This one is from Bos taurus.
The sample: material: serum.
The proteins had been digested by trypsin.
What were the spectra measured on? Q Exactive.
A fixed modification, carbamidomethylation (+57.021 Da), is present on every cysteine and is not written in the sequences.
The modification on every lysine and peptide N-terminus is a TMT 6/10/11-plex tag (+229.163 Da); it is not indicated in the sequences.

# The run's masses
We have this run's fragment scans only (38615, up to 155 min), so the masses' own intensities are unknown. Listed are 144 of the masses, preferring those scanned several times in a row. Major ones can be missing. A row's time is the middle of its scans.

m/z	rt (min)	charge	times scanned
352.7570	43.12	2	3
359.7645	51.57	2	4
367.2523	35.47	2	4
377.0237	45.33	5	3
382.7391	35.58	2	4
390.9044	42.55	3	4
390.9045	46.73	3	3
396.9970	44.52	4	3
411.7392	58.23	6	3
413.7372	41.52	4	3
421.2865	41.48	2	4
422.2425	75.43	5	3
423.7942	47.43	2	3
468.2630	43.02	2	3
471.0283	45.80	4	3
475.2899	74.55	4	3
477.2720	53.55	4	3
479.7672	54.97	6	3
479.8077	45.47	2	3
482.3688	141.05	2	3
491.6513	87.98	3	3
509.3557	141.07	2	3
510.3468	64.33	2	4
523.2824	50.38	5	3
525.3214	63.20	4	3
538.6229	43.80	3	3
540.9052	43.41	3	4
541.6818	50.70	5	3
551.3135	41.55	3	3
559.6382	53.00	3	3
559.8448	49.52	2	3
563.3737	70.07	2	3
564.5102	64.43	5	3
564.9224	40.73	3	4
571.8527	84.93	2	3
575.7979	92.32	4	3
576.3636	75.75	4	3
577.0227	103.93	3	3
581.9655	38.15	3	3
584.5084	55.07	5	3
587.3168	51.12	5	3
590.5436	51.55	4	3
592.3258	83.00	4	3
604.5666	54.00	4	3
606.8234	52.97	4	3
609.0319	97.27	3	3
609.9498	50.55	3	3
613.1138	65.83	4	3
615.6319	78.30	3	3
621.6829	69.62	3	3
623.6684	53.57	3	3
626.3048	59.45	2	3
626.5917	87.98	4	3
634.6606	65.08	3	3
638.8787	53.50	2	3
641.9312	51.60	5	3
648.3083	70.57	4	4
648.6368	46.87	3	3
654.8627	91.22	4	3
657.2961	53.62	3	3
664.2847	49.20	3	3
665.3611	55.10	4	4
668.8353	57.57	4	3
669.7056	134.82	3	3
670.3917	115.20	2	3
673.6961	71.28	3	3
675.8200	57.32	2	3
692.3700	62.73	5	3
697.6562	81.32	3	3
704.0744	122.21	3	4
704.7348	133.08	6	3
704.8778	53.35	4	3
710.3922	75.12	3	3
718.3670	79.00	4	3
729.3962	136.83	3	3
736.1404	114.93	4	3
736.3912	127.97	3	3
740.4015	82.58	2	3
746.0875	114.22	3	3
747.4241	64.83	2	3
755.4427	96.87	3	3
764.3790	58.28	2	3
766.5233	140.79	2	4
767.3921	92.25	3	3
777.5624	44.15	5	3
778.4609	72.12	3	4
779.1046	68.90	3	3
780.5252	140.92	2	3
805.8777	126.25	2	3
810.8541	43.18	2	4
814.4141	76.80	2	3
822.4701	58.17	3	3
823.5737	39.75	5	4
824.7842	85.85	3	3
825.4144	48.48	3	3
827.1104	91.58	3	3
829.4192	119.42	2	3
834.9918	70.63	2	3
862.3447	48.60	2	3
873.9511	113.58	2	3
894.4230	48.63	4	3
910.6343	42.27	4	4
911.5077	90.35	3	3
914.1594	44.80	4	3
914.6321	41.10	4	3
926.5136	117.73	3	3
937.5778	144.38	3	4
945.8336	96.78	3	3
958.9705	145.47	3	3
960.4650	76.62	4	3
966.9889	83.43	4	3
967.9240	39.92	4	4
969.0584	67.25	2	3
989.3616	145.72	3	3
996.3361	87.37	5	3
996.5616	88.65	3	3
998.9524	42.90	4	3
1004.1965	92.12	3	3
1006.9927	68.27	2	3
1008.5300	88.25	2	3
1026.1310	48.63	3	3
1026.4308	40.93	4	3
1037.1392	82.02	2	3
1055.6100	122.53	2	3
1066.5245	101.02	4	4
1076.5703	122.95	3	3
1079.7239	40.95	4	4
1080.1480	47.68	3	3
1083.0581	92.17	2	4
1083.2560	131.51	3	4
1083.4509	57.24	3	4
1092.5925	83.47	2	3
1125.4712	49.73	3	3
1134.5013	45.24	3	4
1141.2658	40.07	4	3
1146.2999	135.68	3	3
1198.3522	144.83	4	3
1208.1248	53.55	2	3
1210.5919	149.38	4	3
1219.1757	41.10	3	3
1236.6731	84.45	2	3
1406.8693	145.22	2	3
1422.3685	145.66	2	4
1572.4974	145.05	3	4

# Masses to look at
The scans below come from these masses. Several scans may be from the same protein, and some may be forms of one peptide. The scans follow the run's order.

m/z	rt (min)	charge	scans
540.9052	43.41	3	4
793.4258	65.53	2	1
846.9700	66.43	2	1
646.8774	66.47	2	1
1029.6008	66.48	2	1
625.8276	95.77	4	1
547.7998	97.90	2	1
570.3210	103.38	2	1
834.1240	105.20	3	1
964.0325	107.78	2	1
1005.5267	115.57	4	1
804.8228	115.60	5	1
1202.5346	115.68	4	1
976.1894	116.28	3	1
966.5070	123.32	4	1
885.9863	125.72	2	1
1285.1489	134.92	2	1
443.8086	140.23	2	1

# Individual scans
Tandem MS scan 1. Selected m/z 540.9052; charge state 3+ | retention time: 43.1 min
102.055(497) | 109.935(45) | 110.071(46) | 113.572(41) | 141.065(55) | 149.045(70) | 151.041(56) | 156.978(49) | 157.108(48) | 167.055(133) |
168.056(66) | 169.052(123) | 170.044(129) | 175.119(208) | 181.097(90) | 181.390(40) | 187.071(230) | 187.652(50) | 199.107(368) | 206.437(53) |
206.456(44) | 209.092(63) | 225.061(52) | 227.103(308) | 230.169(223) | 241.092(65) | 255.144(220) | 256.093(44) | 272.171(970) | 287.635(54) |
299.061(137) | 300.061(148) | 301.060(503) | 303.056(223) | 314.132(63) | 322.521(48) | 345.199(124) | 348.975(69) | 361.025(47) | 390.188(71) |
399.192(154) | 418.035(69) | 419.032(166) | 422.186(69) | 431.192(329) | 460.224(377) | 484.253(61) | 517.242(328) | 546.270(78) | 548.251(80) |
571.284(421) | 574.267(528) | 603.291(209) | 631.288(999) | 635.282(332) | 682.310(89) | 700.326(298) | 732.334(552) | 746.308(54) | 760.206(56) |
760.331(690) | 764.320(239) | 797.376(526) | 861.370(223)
Interpretation: DDGGGEPESM[+15.9949]EPR
Estimated probability: 99%
Protein: Serpin family D member 1 (SERPIND1, F6R4P6)
Fragment assignments:
imm. E	102.06
y1-H2O	157.11
y1	175.12
int GE	187.07
int EP-CO	199.11
int EP-H2O	209.09
int EP	227.10
intact tag	230.17
y2-NH3	255.14
y2	272.17
int PES	314.13
b1	345.20
y7-CH4SO++	399.19
y7-H2O++	422.19
y7++	431.19
b2	460.22
y4-CH4SO	484.25
b3	517.24
a4	546.27
y4	548.25
y5-CH4SO	571.28
b4	574.27
a5	603.29
b5	631.29
y5	635.28
y6-CH4SO	700.33
a6	732.33
y6-H2O	746.31
b6	760.33
y6	764.32
y7-CH4SO	797.38
y7	861.37

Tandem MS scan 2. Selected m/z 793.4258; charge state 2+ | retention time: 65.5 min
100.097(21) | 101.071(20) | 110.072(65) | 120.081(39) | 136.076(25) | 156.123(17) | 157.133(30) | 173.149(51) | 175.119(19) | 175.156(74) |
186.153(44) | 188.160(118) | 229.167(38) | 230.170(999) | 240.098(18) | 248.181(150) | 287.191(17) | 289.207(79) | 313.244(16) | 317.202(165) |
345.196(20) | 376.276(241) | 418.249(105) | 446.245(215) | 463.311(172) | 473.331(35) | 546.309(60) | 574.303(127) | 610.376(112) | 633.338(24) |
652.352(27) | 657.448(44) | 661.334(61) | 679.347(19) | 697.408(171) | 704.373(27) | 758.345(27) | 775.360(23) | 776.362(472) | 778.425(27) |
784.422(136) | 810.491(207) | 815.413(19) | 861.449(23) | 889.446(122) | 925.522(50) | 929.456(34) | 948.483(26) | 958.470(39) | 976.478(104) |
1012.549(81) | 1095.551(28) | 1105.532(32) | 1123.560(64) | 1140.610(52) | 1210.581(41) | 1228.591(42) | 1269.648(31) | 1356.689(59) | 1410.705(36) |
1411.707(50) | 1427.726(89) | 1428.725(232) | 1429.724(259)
Interpretation: SEQSDLSFSK
Estimated probability: 99%
Protein: Beta-2-microglobulin (B2M, P01888)
Fragment assignments:
imm. Q	101.07
imm. F	120.08
intact tag	230.17
a1	289.21
b1	317.20
y1	376.28
a2	418.25
b2	446.25
y2	463.31
a3	546.31
b3	574.30
y3	610.38
a4	633.34
b4	661.33
y4	697.41
b5-H2O	758.35
b5	776.36
prec-H2O++	784.42
y5	810.49
a6	861.45
b6	889.45
y6	925.52
a7	948.48
b7-H2O	958.47
b7	976.48
y7	1012.55
b8-H2O	1105.53
y8	1140.61
b9	1210.58
y9	1269.65

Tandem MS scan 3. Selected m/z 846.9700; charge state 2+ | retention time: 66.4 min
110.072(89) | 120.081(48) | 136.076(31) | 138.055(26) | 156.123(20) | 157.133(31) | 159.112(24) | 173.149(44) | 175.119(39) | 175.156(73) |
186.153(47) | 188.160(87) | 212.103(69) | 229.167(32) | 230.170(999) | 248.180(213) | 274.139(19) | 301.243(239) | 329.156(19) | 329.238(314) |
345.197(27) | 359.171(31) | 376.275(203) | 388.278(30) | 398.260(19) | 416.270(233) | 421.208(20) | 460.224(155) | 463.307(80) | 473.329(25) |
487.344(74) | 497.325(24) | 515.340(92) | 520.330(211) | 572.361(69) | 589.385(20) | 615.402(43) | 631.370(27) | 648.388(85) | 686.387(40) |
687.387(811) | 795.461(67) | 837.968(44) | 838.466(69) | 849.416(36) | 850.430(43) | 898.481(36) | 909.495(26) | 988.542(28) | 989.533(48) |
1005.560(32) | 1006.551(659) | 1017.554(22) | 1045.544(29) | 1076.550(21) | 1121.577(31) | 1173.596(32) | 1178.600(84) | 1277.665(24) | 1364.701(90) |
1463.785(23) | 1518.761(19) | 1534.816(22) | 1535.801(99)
Interpretation: VSVGDPNFQGSK
Estimated probability: 99%
Protein: Complement C2 (C2, Q3SYW2)
Fragment assignments:
imm. F	120.08
int PN	212.10
intact tag	230.17
a1	301.24
b1	329.24
int PNF	359.17
y1	376.28
a2	388.28
b2-H2O	398.26
b2	416.27
y2	463.31
a3	487.34
b3-H2O	497.33
b3	515.34
y3	520.33
b4	572.36
y4	648.39
b5	687.39
y5	795.46
prec-H2O++	837.97
prec-H2O++ isotope	838.47
b7	898.48
y6	909.50
y7-H2O	988.54
y7-NH3	989.53
y7	1006.55
a8	1017.55
b8	1045.54
y8	1121.58
y9	1178.60
y10	1277.67
y11	1364.70

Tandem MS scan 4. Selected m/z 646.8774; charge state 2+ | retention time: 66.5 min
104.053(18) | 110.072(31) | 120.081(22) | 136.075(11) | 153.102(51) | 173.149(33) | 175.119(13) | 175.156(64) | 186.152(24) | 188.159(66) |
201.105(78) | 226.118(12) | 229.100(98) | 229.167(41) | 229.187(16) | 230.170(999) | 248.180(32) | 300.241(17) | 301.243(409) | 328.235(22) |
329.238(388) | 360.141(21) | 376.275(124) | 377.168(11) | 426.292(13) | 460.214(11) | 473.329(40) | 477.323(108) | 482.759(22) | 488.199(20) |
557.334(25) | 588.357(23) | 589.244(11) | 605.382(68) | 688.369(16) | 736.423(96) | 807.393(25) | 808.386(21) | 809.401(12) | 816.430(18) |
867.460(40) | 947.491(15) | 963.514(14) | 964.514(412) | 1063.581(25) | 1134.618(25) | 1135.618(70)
Interpretation: VPMMQTK
Estimated probability: 99%
Protein: Serpin family D member 1 (SERPIND1, F6R4P6)
Fragment assignments:
imm. M	104.05
int PM-CO	201.11
int PM	229.10
intact tag	230.17
a1	301.24
b1	329.24
int PMM	360.14
y1	376.28
b2	426.29
y2	477.32
y6++	482.76
int PMMQ	488.20
b3	557.33
y3-NH3	588.36
int PMMQT	589.24
y3	605.38
b4	688.37
y4	736.42
b5	816.43
y5	867.46
y6-NH3	947.49
y6	964.51

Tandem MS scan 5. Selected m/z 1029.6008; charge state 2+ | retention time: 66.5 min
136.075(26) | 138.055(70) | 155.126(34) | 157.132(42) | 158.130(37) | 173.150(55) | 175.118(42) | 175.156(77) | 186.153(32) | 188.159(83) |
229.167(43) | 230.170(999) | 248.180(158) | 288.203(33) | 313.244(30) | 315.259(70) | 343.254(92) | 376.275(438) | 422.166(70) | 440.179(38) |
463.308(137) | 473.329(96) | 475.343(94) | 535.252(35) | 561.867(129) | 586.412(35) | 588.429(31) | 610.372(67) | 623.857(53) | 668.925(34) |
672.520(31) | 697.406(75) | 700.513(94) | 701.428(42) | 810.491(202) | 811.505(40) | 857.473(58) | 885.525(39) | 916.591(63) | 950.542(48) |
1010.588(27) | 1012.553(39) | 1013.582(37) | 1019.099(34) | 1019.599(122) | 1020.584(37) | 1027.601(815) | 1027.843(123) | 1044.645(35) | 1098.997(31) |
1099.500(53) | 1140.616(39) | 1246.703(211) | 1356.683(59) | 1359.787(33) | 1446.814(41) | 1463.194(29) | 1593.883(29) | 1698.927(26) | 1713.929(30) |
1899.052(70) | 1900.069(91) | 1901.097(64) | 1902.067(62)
Interpretation: IKSEQSDLSFSK selected as M+2
Estimated probability: 99%
Protein: Beta-2-microglobulin (B2M, P01888)
Fragment assignments:
intact tag	230.17
a1	315.26
b1	343.25
y1	376.28
y2	463.31
y3	610.37
b7++	623.86
a2	672.52
y4	697.41
b2	700.51
y5	810.49
y11++	857.47
b4	916.59
y7	1012.55
prec-H2O++	1019.60
b5	1044.65
y8	1140.62
b7	1246.70
y10	1356.68
b8	1359.79
b9	1446.81
b10	1593.88
y11	1713.93

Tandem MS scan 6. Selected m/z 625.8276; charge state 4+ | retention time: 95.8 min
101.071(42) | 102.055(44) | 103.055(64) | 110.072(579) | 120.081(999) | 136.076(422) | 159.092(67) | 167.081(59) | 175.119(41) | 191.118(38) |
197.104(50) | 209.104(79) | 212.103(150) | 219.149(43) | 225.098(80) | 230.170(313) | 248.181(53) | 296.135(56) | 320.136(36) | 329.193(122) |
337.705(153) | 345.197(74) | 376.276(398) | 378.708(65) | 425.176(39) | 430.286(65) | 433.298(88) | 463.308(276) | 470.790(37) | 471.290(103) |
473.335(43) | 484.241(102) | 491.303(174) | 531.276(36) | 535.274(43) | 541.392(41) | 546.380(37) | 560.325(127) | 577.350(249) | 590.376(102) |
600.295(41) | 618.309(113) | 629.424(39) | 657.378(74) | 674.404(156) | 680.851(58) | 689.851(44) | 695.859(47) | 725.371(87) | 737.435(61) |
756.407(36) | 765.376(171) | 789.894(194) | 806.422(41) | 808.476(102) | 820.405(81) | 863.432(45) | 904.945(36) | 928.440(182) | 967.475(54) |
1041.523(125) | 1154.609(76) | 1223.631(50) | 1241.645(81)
Interpretation: DWSFYLLSHAEFTPNSK
Estimated probability: 99%
Protein: Beta-2-microglobulin (B2M, P01888)
Fragment assignments:
imm. E	102.06
imm. H	110.07
imm. F	120.08
imm. Y	136.08
imm. W	159.09
int SH-CO	197.10
int HA	209.10
int PN	212.10
int SH	225.10
intact tag	230.17
int SHA	296.14
y4-NH3++	329.19
y4++	337.71
b1	345.20
y1	376.28
int SHAE	425.18
y2	463.31
b2	531.28
y3-NH3	560.33
y3	577.35
b3-H2O	600.30
b3	618.31
y4-NH3	657.38
y4	674.40
b9-H2O++	680.85
b9++	689.85
b10++	725.37
b4	765.38
b11++	789.89
b12++	863.43
b13-H2O++	904.95
b5	928.44
b6	1041.52
b7	1154.61
b8-H2O	1223.63
b8	1241.65

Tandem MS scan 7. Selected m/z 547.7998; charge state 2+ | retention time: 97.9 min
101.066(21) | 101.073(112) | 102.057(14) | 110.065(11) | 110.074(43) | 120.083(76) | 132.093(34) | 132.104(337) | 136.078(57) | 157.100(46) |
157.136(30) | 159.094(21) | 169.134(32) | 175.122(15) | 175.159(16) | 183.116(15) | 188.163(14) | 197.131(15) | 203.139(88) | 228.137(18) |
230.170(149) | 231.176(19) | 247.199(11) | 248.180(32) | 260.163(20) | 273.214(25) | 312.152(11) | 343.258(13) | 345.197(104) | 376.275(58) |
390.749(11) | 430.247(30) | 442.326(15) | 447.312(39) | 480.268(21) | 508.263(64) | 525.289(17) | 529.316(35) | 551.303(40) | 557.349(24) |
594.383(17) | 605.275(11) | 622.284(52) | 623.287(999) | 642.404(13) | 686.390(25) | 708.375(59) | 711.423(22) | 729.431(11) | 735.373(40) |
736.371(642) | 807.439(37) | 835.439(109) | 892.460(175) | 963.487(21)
Interpretation: DYDLVGAL
Estimated probability: 99%
Protein: Serpin family D member 1 (SERPIND1, F6R4P6)
Fragment assignments:
y1	132.10
imm. Y	136.08
y2	203.14
intact tag	230.17
y3	260.16
b1	345.20
a2	480.27
b2	508.26
b3-H2O	605.28
b3	623.29
a4	708.38
b4	736.37
a5	807.44
b5	835.44
b6	892.46

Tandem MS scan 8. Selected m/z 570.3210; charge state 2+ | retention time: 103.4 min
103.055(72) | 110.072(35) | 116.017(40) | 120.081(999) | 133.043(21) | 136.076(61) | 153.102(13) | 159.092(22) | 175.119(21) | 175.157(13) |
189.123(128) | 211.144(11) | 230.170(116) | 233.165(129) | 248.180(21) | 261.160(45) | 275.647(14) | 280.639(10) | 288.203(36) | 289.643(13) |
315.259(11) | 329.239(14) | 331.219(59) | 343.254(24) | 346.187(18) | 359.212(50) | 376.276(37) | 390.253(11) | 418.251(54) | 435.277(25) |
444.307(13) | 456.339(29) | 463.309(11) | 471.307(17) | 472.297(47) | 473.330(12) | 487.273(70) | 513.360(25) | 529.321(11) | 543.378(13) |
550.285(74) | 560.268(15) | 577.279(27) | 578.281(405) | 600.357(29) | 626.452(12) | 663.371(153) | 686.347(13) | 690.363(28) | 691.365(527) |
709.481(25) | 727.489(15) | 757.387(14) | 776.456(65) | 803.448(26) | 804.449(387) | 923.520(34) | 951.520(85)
Interpretation: TSCLLFLG
Estimated probability: 98%
Protein: Serpin family D member 1 (SERPIND1, F6R4P6)
Fragment assignments:
imm. F	120.08
imm. C(cam)	133.04
y2	189.12
intact tag	230.17
int LF-CO	233.17
int LF	261.16
b1	331.22
a2	390.25
b2	418.25
a3	550.29
b3-H2O	560.27
b3	578.28
a4	663.37
b4	691.37
a5	776.46
b5	804.45
a6	923.52
b6	951.52

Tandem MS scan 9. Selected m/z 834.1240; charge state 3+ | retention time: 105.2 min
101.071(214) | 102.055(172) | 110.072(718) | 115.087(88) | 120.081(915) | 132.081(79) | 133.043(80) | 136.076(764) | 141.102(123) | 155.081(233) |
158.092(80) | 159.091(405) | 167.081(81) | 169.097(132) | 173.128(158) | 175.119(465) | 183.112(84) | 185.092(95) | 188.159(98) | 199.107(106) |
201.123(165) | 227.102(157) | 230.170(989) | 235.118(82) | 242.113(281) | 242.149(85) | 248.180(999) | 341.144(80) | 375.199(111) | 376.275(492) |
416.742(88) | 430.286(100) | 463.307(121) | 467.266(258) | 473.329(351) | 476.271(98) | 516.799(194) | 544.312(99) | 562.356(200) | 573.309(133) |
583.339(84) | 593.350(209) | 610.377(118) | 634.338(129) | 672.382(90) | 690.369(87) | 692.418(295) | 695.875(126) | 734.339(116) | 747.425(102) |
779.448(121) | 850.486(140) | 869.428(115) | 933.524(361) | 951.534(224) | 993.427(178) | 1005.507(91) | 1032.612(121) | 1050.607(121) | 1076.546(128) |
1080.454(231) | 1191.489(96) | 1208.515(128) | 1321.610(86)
Interpretation: EFQIEEAVISPGFNVFSK selected as M+1
Estimated probability: 80%
Lower-ranked matches: anything else (20%)
Protein: Complement C2 (C2, Q3SYW2), if the peptide is right
Fragment assignments:
imm. Q	101.07
imm. E	102.06
imm. F	120.08
intact tag	230.17
int SPG	242.11
y1	376.28
y2	463.31
y3-NH3	593.35
y3	610.38
b3	634.34
y4-NH3	692.42
b4	747.43
b6	1005.51
b7	1076.55

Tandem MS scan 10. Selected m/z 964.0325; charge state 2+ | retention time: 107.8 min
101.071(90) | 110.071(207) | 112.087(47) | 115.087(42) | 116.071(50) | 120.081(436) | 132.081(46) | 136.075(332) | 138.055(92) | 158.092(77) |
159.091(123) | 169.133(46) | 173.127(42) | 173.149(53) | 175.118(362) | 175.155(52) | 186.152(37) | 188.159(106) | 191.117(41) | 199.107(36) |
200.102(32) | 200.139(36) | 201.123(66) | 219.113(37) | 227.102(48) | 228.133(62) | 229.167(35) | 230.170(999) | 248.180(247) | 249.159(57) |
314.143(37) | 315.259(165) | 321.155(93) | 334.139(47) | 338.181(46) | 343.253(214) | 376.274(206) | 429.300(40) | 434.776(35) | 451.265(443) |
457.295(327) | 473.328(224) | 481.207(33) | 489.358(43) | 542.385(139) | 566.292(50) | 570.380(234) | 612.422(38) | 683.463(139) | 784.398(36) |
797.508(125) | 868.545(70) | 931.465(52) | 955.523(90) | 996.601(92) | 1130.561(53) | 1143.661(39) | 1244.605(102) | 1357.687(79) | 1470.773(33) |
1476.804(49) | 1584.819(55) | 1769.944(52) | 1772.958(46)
Interpretation: LNLLNAQFAFDLYR
Estimated probability: 99%
Protein: Serpin family D member 1 (SERPIND1, F6R4P6)
Fragment assignments:
imm. Q	101.07
imm. R-NH3	112.09
imm. F	120.08
imm. Y	136.08
y1-NH3	158.09
y1	175.12
int FA-CO	191.12
int AQ	200.10
int NL-CO	200.14
int FA	219.11
int NL	228.13
intact tag	230.17
int NAQ	314.14
a1	315.26
y2-NH3	321.16
int AFD	334.14
y2	338.18
b1	343.25
a2	429.30
y3	451.27
b2	457.30
int FAFD	481.21
a3	542.39
y4	566.29
b3	570.38
b4	683.46
y6	784.40
b5	797.51
b6	868.55
y7	931.47
prec-NH3++	955.52
b7	996.60
y9	1130.56
b8	1143.66
y10	1244.61
y11	1357.69
y12	1470.77
b11	1476.80
y13	1584.82

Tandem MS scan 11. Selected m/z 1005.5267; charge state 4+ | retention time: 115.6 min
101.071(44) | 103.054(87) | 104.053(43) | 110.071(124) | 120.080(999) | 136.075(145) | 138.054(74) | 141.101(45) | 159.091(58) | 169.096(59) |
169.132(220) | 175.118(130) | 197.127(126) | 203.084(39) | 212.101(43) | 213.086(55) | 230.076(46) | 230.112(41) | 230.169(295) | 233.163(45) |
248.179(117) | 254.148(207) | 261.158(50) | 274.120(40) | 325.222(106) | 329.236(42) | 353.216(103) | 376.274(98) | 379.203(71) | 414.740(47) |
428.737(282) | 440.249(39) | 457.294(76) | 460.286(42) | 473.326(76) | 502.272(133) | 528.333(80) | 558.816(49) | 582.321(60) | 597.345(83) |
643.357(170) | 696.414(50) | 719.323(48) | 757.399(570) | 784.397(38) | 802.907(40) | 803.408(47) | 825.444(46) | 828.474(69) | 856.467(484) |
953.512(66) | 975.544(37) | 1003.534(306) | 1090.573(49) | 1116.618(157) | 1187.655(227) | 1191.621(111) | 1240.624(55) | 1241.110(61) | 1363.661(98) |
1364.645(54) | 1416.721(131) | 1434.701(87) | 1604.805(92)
Interpretation: VGAADNVFLAPVGVSAAMAMLSLGLAGDTHQEVHTALR
Estimated probability: 99%
Protein: Serpin family D member 1 (SERPIND1, F6R4P6)
Fragment assignments:
imm. Q	101.07
imm. M	104.05
imm. H	110.07
imm. F	120.08
int AP-CO	141.10
int AP	169.10
int PV-CO	169.13
y1	175.12
int PV	197.13
int AM	203.08
int SAA-H2O	212.10
int DN	230.08
int SAA	230.11
intact tag	230.17
int FL-CO	233.16
int PVG	254.15
int FL	261.16
int AAM	274.12
b1	329.24
int PVGV	353.22
int PVGVS	440.25
b3	457.29
y4	460.29
b4	528.33
y5	597.35
b5	643.36
y6	696.41
b6	757.40
y15++	802.91
y15++ isotope	803.41
a7	828.47
b7	856.47
y8	953.51
a8	975.54
b8	1003.53
y9	1090.57
b9	1116.62
b10	1187.66
y10	1191.62
y24++	1240.62
y12	1363.66
y28++	1416.72
y13	1434.70
y15	1604.81

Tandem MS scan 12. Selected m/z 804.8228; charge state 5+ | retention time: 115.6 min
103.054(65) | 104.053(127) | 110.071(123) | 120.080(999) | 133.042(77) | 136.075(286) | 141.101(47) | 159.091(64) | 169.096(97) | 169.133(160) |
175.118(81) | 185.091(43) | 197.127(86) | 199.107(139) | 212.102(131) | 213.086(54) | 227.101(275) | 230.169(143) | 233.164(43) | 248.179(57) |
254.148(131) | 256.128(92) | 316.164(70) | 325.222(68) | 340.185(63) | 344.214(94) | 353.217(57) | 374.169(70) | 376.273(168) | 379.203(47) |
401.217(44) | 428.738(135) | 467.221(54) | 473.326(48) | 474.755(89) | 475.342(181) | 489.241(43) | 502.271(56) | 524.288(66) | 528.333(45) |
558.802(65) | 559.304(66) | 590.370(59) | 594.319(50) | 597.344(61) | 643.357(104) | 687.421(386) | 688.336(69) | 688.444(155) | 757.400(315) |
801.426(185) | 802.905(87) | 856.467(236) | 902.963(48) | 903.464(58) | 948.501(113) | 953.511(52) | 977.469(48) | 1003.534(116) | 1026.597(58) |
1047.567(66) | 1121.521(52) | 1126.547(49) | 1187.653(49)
Interpretation: VGAADNVFLAPVGVSAAMAMLSLGLAGDTHQEVHTALR selected as M+1
Estimated probability: 90%
Protein: Serpin family D member 1 (SERPIND1, F6R4P6)
Fragment assignments:
imm. M	104.05
imm. H	110.07
imm. F	120.08
y1	175.12
intact tag	230.17
int PVG	254.15
int PVGV	353.22
int EVHT	467.22
b4	528.33
y5	597.34
b5	643.36
b6	757.40
y15++	802.91
b7	856.47
y17++	902.96
y17++ isotope	903.46
y8	953.51
b8	1003.53
b10	1187.65

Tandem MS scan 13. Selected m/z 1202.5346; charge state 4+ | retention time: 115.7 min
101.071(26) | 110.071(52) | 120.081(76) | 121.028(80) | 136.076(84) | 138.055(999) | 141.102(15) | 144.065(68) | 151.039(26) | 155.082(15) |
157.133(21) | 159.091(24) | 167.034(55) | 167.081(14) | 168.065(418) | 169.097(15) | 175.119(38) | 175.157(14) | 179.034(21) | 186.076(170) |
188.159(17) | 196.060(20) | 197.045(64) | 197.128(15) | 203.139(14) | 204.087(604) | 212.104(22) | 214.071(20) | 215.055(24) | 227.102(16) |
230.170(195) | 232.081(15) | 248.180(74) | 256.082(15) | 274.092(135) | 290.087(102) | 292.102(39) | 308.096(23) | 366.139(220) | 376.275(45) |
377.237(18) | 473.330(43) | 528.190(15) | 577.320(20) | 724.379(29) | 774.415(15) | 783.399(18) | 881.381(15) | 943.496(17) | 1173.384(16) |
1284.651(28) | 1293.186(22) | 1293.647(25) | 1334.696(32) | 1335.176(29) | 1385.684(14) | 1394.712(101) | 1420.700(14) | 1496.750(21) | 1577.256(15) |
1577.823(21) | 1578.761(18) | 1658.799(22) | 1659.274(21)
Interpretation: FAEFVN[+2220.7674]ASAAYELGTVHNLFR selected as M+1
Estimated probability: 90%
Protein: Serpin family D member 1 (SERPIND1, F6R4P6)
Fragment assignments:
imm. H	110.07
imm. F	120.08
imm. Y	136.08
HexNAc fragment oxonium	138.06
HexNAc fragment oxonium	144.07
HexNAc-2H2O oxonium	168.07
y1	175.12
HexNAc-H2O oxonium	186.08
HexNAc oxonium	204.09
intact tag	230.17
NeuAc-H2O oxonium	274.09
NeuGc-H2O oxonium	290.09
NeuAc oxonium	292.10
NeuGc oxonium	308.10
HexHexNAc oxonium	366.14
b1	377.24
Hex2HexNAc oxonium	528.19
b3	577.32
b4	724.38
y8	943.50
Y0++	1293.19
Y1++	1394.71
Y3++	1577.26
y14	1577.82

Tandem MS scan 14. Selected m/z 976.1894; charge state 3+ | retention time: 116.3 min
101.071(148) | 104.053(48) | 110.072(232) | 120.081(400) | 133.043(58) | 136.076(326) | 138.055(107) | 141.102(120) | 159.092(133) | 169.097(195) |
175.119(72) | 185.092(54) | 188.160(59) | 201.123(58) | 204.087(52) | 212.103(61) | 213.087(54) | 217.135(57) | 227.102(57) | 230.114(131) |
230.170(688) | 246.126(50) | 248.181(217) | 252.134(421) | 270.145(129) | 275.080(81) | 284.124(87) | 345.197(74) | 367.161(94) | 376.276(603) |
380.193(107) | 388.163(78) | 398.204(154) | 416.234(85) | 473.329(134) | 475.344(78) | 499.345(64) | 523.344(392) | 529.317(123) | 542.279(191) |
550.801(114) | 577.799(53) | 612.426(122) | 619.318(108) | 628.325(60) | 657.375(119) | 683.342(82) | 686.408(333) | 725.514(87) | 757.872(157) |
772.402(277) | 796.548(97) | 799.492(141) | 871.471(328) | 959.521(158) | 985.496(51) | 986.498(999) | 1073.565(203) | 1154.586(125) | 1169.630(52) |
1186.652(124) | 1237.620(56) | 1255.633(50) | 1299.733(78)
Interpretation: DALQDVDPATQMLLLNCLYFK
Estimated probability: 99%
Protein: Serpin family D member 1 (SERPIND1, F6R4P6)
Fragment assignments:
imm. Q	101.07
imm. M	104.05
imm. F	120.08
imm. C(cam)	133.04
imm. Y	136.08
int PA-CO	141.10
int PA	169.10
int DP-CO	185.09
int TQ-H2O	212.10
int DP	213.09
int TQ	230.11
intact tag	230.17
int PAT-H2O	252.13
int PAT	270.15
int NC	275.08
int DPA	284.12
b1	345.20
y1	376.28
int LNC	388.16
int PATQ	398.20
b2	416.23
y2	523.34
b3	529.32
b4	657.38
y3	686.41
b5	772.40
y4	799.49
b6	871.47
y5	959.52
b7	986.50
y6	1073.57
b9	1154.59
y7-NH3	1169.63
y7	1186.65
b10-H2O	1237.62
b10	1255.63
y8	1299.73

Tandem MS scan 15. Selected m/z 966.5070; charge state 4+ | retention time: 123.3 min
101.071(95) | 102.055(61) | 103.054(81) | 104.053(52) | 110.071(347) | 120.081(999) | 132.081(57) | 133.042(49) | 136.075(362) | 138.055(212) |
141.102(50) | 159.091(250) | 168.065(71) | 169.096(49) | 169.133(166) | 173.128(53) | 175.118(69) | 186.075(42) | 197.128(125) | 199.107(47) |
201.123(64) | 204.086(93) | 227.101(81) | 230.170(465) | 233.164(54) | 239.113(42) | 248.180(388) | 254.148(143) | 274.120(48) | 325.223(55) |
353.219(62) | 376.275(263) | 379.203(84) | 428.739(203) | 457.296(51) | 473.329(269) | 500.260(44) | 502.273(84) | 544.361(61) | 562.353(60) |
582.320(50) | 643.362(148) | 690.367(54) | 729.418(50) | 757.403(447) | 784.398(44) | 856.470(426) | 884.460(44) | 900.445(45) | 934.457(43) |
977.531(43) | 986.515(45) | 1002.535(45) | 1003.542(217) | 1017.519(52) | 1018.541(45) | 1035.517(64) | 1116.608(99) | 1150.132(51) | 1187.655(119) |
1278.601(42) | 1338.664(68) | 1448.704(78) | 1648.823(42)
Against scan 11, the neutral mass is about 156.08 Da lighter. The peaks in common include that scan's b3, b5, b6, b7, b8, b9 and b10. Moved by the same mass, divided by the ion's charge: scan 11's y13 to 1278.60 (y12 here), y15 to 1448.70 (y14 here), y28++ to 1338.66 (y27++ here).
Interpretation: VGAADNVFLAPVGVSAAMAMLSLGLAGDTHQEVHTAL
Estimated probability: 90%
Protein: Serpin family D member 1 (SERPIND1, F6R4P6)
Fragment assignments:
imm. Q	101.07
imm. E	102.06
imm. M	104.05
imm. H	110.07
imm. F	120.08
int AP-CO	141.10
int AP	169.10
int PV-CO	169.13
int LS-CO	173.13
int PV	197.13
int LS	201.12
intact tag	230.17
int TH	239.11
int PVG	254.15
int AAM	274.12
int PVGV	353.22
b3	457.30
b5	643.36
b6	757.40
b7	856.47
y8	934.46
b8-NH3	986.52
b8	1003.54
y9-H2O	1017.52
y9	1035.52
b9	1116.61
b10	1187.66
y12	1278.60
y27++	1338.66
y14	1448.70
y16	1648.82

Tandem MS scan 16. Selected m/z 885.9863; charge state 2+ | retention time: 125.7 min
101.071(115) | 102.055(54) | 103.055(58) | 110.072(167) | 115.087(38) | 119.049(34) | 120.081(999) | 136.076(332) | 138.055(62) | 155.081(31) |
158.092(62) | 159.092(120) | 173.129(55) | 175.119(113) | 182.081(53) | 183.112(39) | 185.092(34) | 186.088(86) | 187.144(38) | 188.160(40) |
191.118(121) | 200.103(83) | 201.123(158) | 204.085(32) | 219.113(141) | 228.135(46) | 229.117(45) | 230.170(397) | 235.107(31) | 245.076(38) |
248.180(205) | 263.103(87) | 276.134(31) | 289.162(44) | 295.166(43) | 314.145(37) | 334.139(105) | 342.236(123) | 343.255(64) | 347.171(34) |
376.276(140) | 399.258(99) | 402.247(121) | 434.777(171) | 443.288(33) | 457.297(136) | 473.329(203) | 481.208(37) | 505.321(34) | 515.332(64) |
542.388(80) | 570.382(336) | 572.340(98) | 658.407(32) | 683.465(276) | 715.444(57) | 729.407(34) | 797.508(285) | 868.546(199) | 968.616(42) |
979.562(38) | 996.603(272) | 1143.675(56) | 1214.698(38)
Against scan 10, this peptide measures about 156.09 Da lighter. The peaks in common include scan 10's b1, b2, b3, b4, b5, b6, b7 and b8. Shifted by that mass: scan 10's y3 to 295.17 (y2 here).
Interpretation: LNLLNAQFAFDLY
Estimated probability: 99%
Protein: Serpin family D member 1 (SERPIND1, F6R4P6)
Fragment assignments:
imm. Q	101.07
imm. F	120.08
imm. Y	136.08
int NA-CO	158.09
y1	182.08
int NA	186.09
int FA-CO	191.12
int AQ	200.10
int DL-CO	201.12
int FA	219.11
int NL	228.14
int DL	229.12
intact tag	230.17
int FD-CO	235.11
int FD	263.10
int QF	276.13
y2	295.17
int NAQ	314.15
int AFD	334.14
b1	343.26
int AQF	347.17
b2	457.30
int FAFD	481.21
a3	542.39
b3	570.38
b4	683.47
b5	797.51
b6	868.55
b7	996.60
b8	1143.68

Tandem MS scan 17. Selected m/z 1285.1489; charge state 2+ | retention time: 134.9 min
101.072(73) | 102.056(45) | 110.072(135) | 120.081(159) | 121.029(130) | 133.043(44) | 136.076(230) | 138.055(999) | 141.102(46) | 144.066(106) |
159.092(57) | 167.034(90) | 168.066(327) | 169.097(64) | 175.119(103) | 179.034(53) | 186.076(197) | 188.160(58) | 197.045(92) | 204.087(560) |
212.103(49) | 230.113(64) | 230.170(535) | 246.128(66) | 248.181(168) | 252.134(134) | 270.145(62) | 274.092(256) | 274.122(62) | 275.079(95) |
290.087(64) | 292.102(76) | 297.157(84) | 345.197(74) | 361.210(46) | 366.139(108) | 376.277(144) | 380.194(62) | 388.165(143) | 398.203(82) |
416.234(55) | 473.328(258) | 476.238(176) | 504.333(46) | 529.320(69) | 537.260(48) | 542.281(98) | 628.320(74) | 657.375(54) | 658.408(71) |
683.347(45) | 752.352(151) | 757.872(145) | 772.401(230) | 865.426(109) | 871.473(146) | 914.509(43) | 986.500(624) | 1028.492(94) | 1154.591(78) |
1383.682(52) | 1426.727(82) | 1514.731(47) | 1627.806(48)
Relative to scan 14, this peptide measures about 357.26 Da lighter. Shared peaks include that scan's b1, b2, b3, b4, b5, b6, b7 and b9.
Interpretation: DALQDVDPATQMLLLNCLYF
Estimated probability: 99%
Protein: Serpin family D member 1 (SERPIND1, F6R4P6)
Fragment assignments:
imm. Q	101.07
imm. F	120.08
imm. C(cam)	133.04
imm. Y	136.08
intact tag	230.17
int PAT-H2O	252.13
int PAT	270.15
b1	345.20
int LNC	388.17
int PATQ	398.20
b2	416.23
b3	529.32
b4	657.38
b5	772.40
b6	871.47
b7	986.50
b9	1154.59
b11	1383.68
b12	1514.73
b13	1627.81

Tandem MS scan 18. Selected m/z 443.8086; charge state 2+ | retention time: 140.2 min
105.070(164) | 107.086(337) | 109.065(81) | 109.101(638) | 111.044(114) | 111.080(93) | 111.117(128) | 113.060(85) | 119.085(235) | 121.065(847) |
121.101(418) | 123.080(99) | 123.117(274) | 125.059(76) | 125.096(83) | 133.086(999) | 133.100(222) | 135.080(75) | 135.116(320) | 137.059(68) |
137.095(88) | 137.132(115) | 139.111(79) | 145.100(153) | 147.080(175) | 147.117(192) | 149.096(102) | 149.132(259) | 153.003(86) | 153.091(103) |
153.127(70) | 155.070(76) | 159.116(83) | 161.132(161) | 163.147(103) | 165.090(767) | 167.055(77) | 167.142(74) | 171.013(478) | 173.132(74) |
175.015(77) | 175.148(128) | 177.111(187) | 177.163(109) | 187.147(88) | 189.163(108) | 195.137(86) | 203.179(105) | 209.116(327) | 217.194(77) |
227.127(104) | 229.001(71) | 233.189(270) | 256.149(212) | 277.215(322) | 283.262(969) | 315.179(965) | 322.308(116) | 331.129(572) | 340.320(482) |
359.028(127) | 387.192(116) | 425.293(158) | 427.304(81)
Interpretation: no confident match

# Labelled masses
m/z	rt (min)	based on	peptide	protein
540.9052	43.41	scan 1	DDGGGEPESM[+15.9949]EPR	SERPIND1
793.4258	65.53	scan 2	SEQSDLSFSK	B2M
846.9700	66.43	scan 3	VSVGDPNFQGSK	C2
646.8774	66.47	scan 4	VPMMQTK	SERPIND1
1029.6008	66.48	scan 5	IKSEQSDLSFSK selected as M+2	B2M
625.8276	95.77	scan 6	DWSFYLLSHAEFTPNSK	B2M
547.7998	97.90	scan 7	DYDLVGAL	SERPIND1
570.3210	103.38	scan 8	TSCLLFLG	SERPIND1
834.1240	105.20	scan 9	EFQIEEAVISPGFNVFSK selected as M+1 (uncertain)	C2, if the peptide is right
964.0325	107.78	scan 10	LNLLNAQFAFDLYR	SERPIND1
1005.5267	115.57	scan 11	VGAADNVFLAPVGVSAAMAMLSLGLAGDTHQEVHTALR	SERPIND1
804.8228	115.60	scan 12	VGAADNVFLAPVGVSAAMAMLSLGLAGDTHQEVHTALR selected as M+1	SERPIND1
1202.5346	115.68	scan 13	FAEFVN[+2220.7674]ASAAYELGTVHNLFR selected as M+1	SERPIND1
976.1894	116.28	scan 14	DALQDVDPATQMLLLNCLYFK	SERPIND1
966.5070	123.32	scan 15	VGAADNVFLAPVGVSAAMAMLSLGLAGDTHQEVHTAL	SERPIND1
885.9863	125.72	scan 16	LNLLNAQFAFDLY	SERPIND1
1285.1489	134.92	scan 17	DALQDVDPATQMLLLNCLYF	SERPIND1
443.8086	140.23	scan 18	unlabelled	-

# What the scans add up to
- Scans 1, 4, 7, 8, 10, 11, 12, 13, 14, 15, 16 and 17: 11 peptides of Serpin family D member 1 (SERPIND1, F6R4P6). These scans cover residues 98-110, 193-206, 212-270, 343-363, 390-396, 469-476 and 551-558 of its 566 residues.
- Scans 2, 5 and 6: 3 peptides of Beta-2-microglobulin (B2M, P01888). These scans cover residues 66-94 of its 118 residues.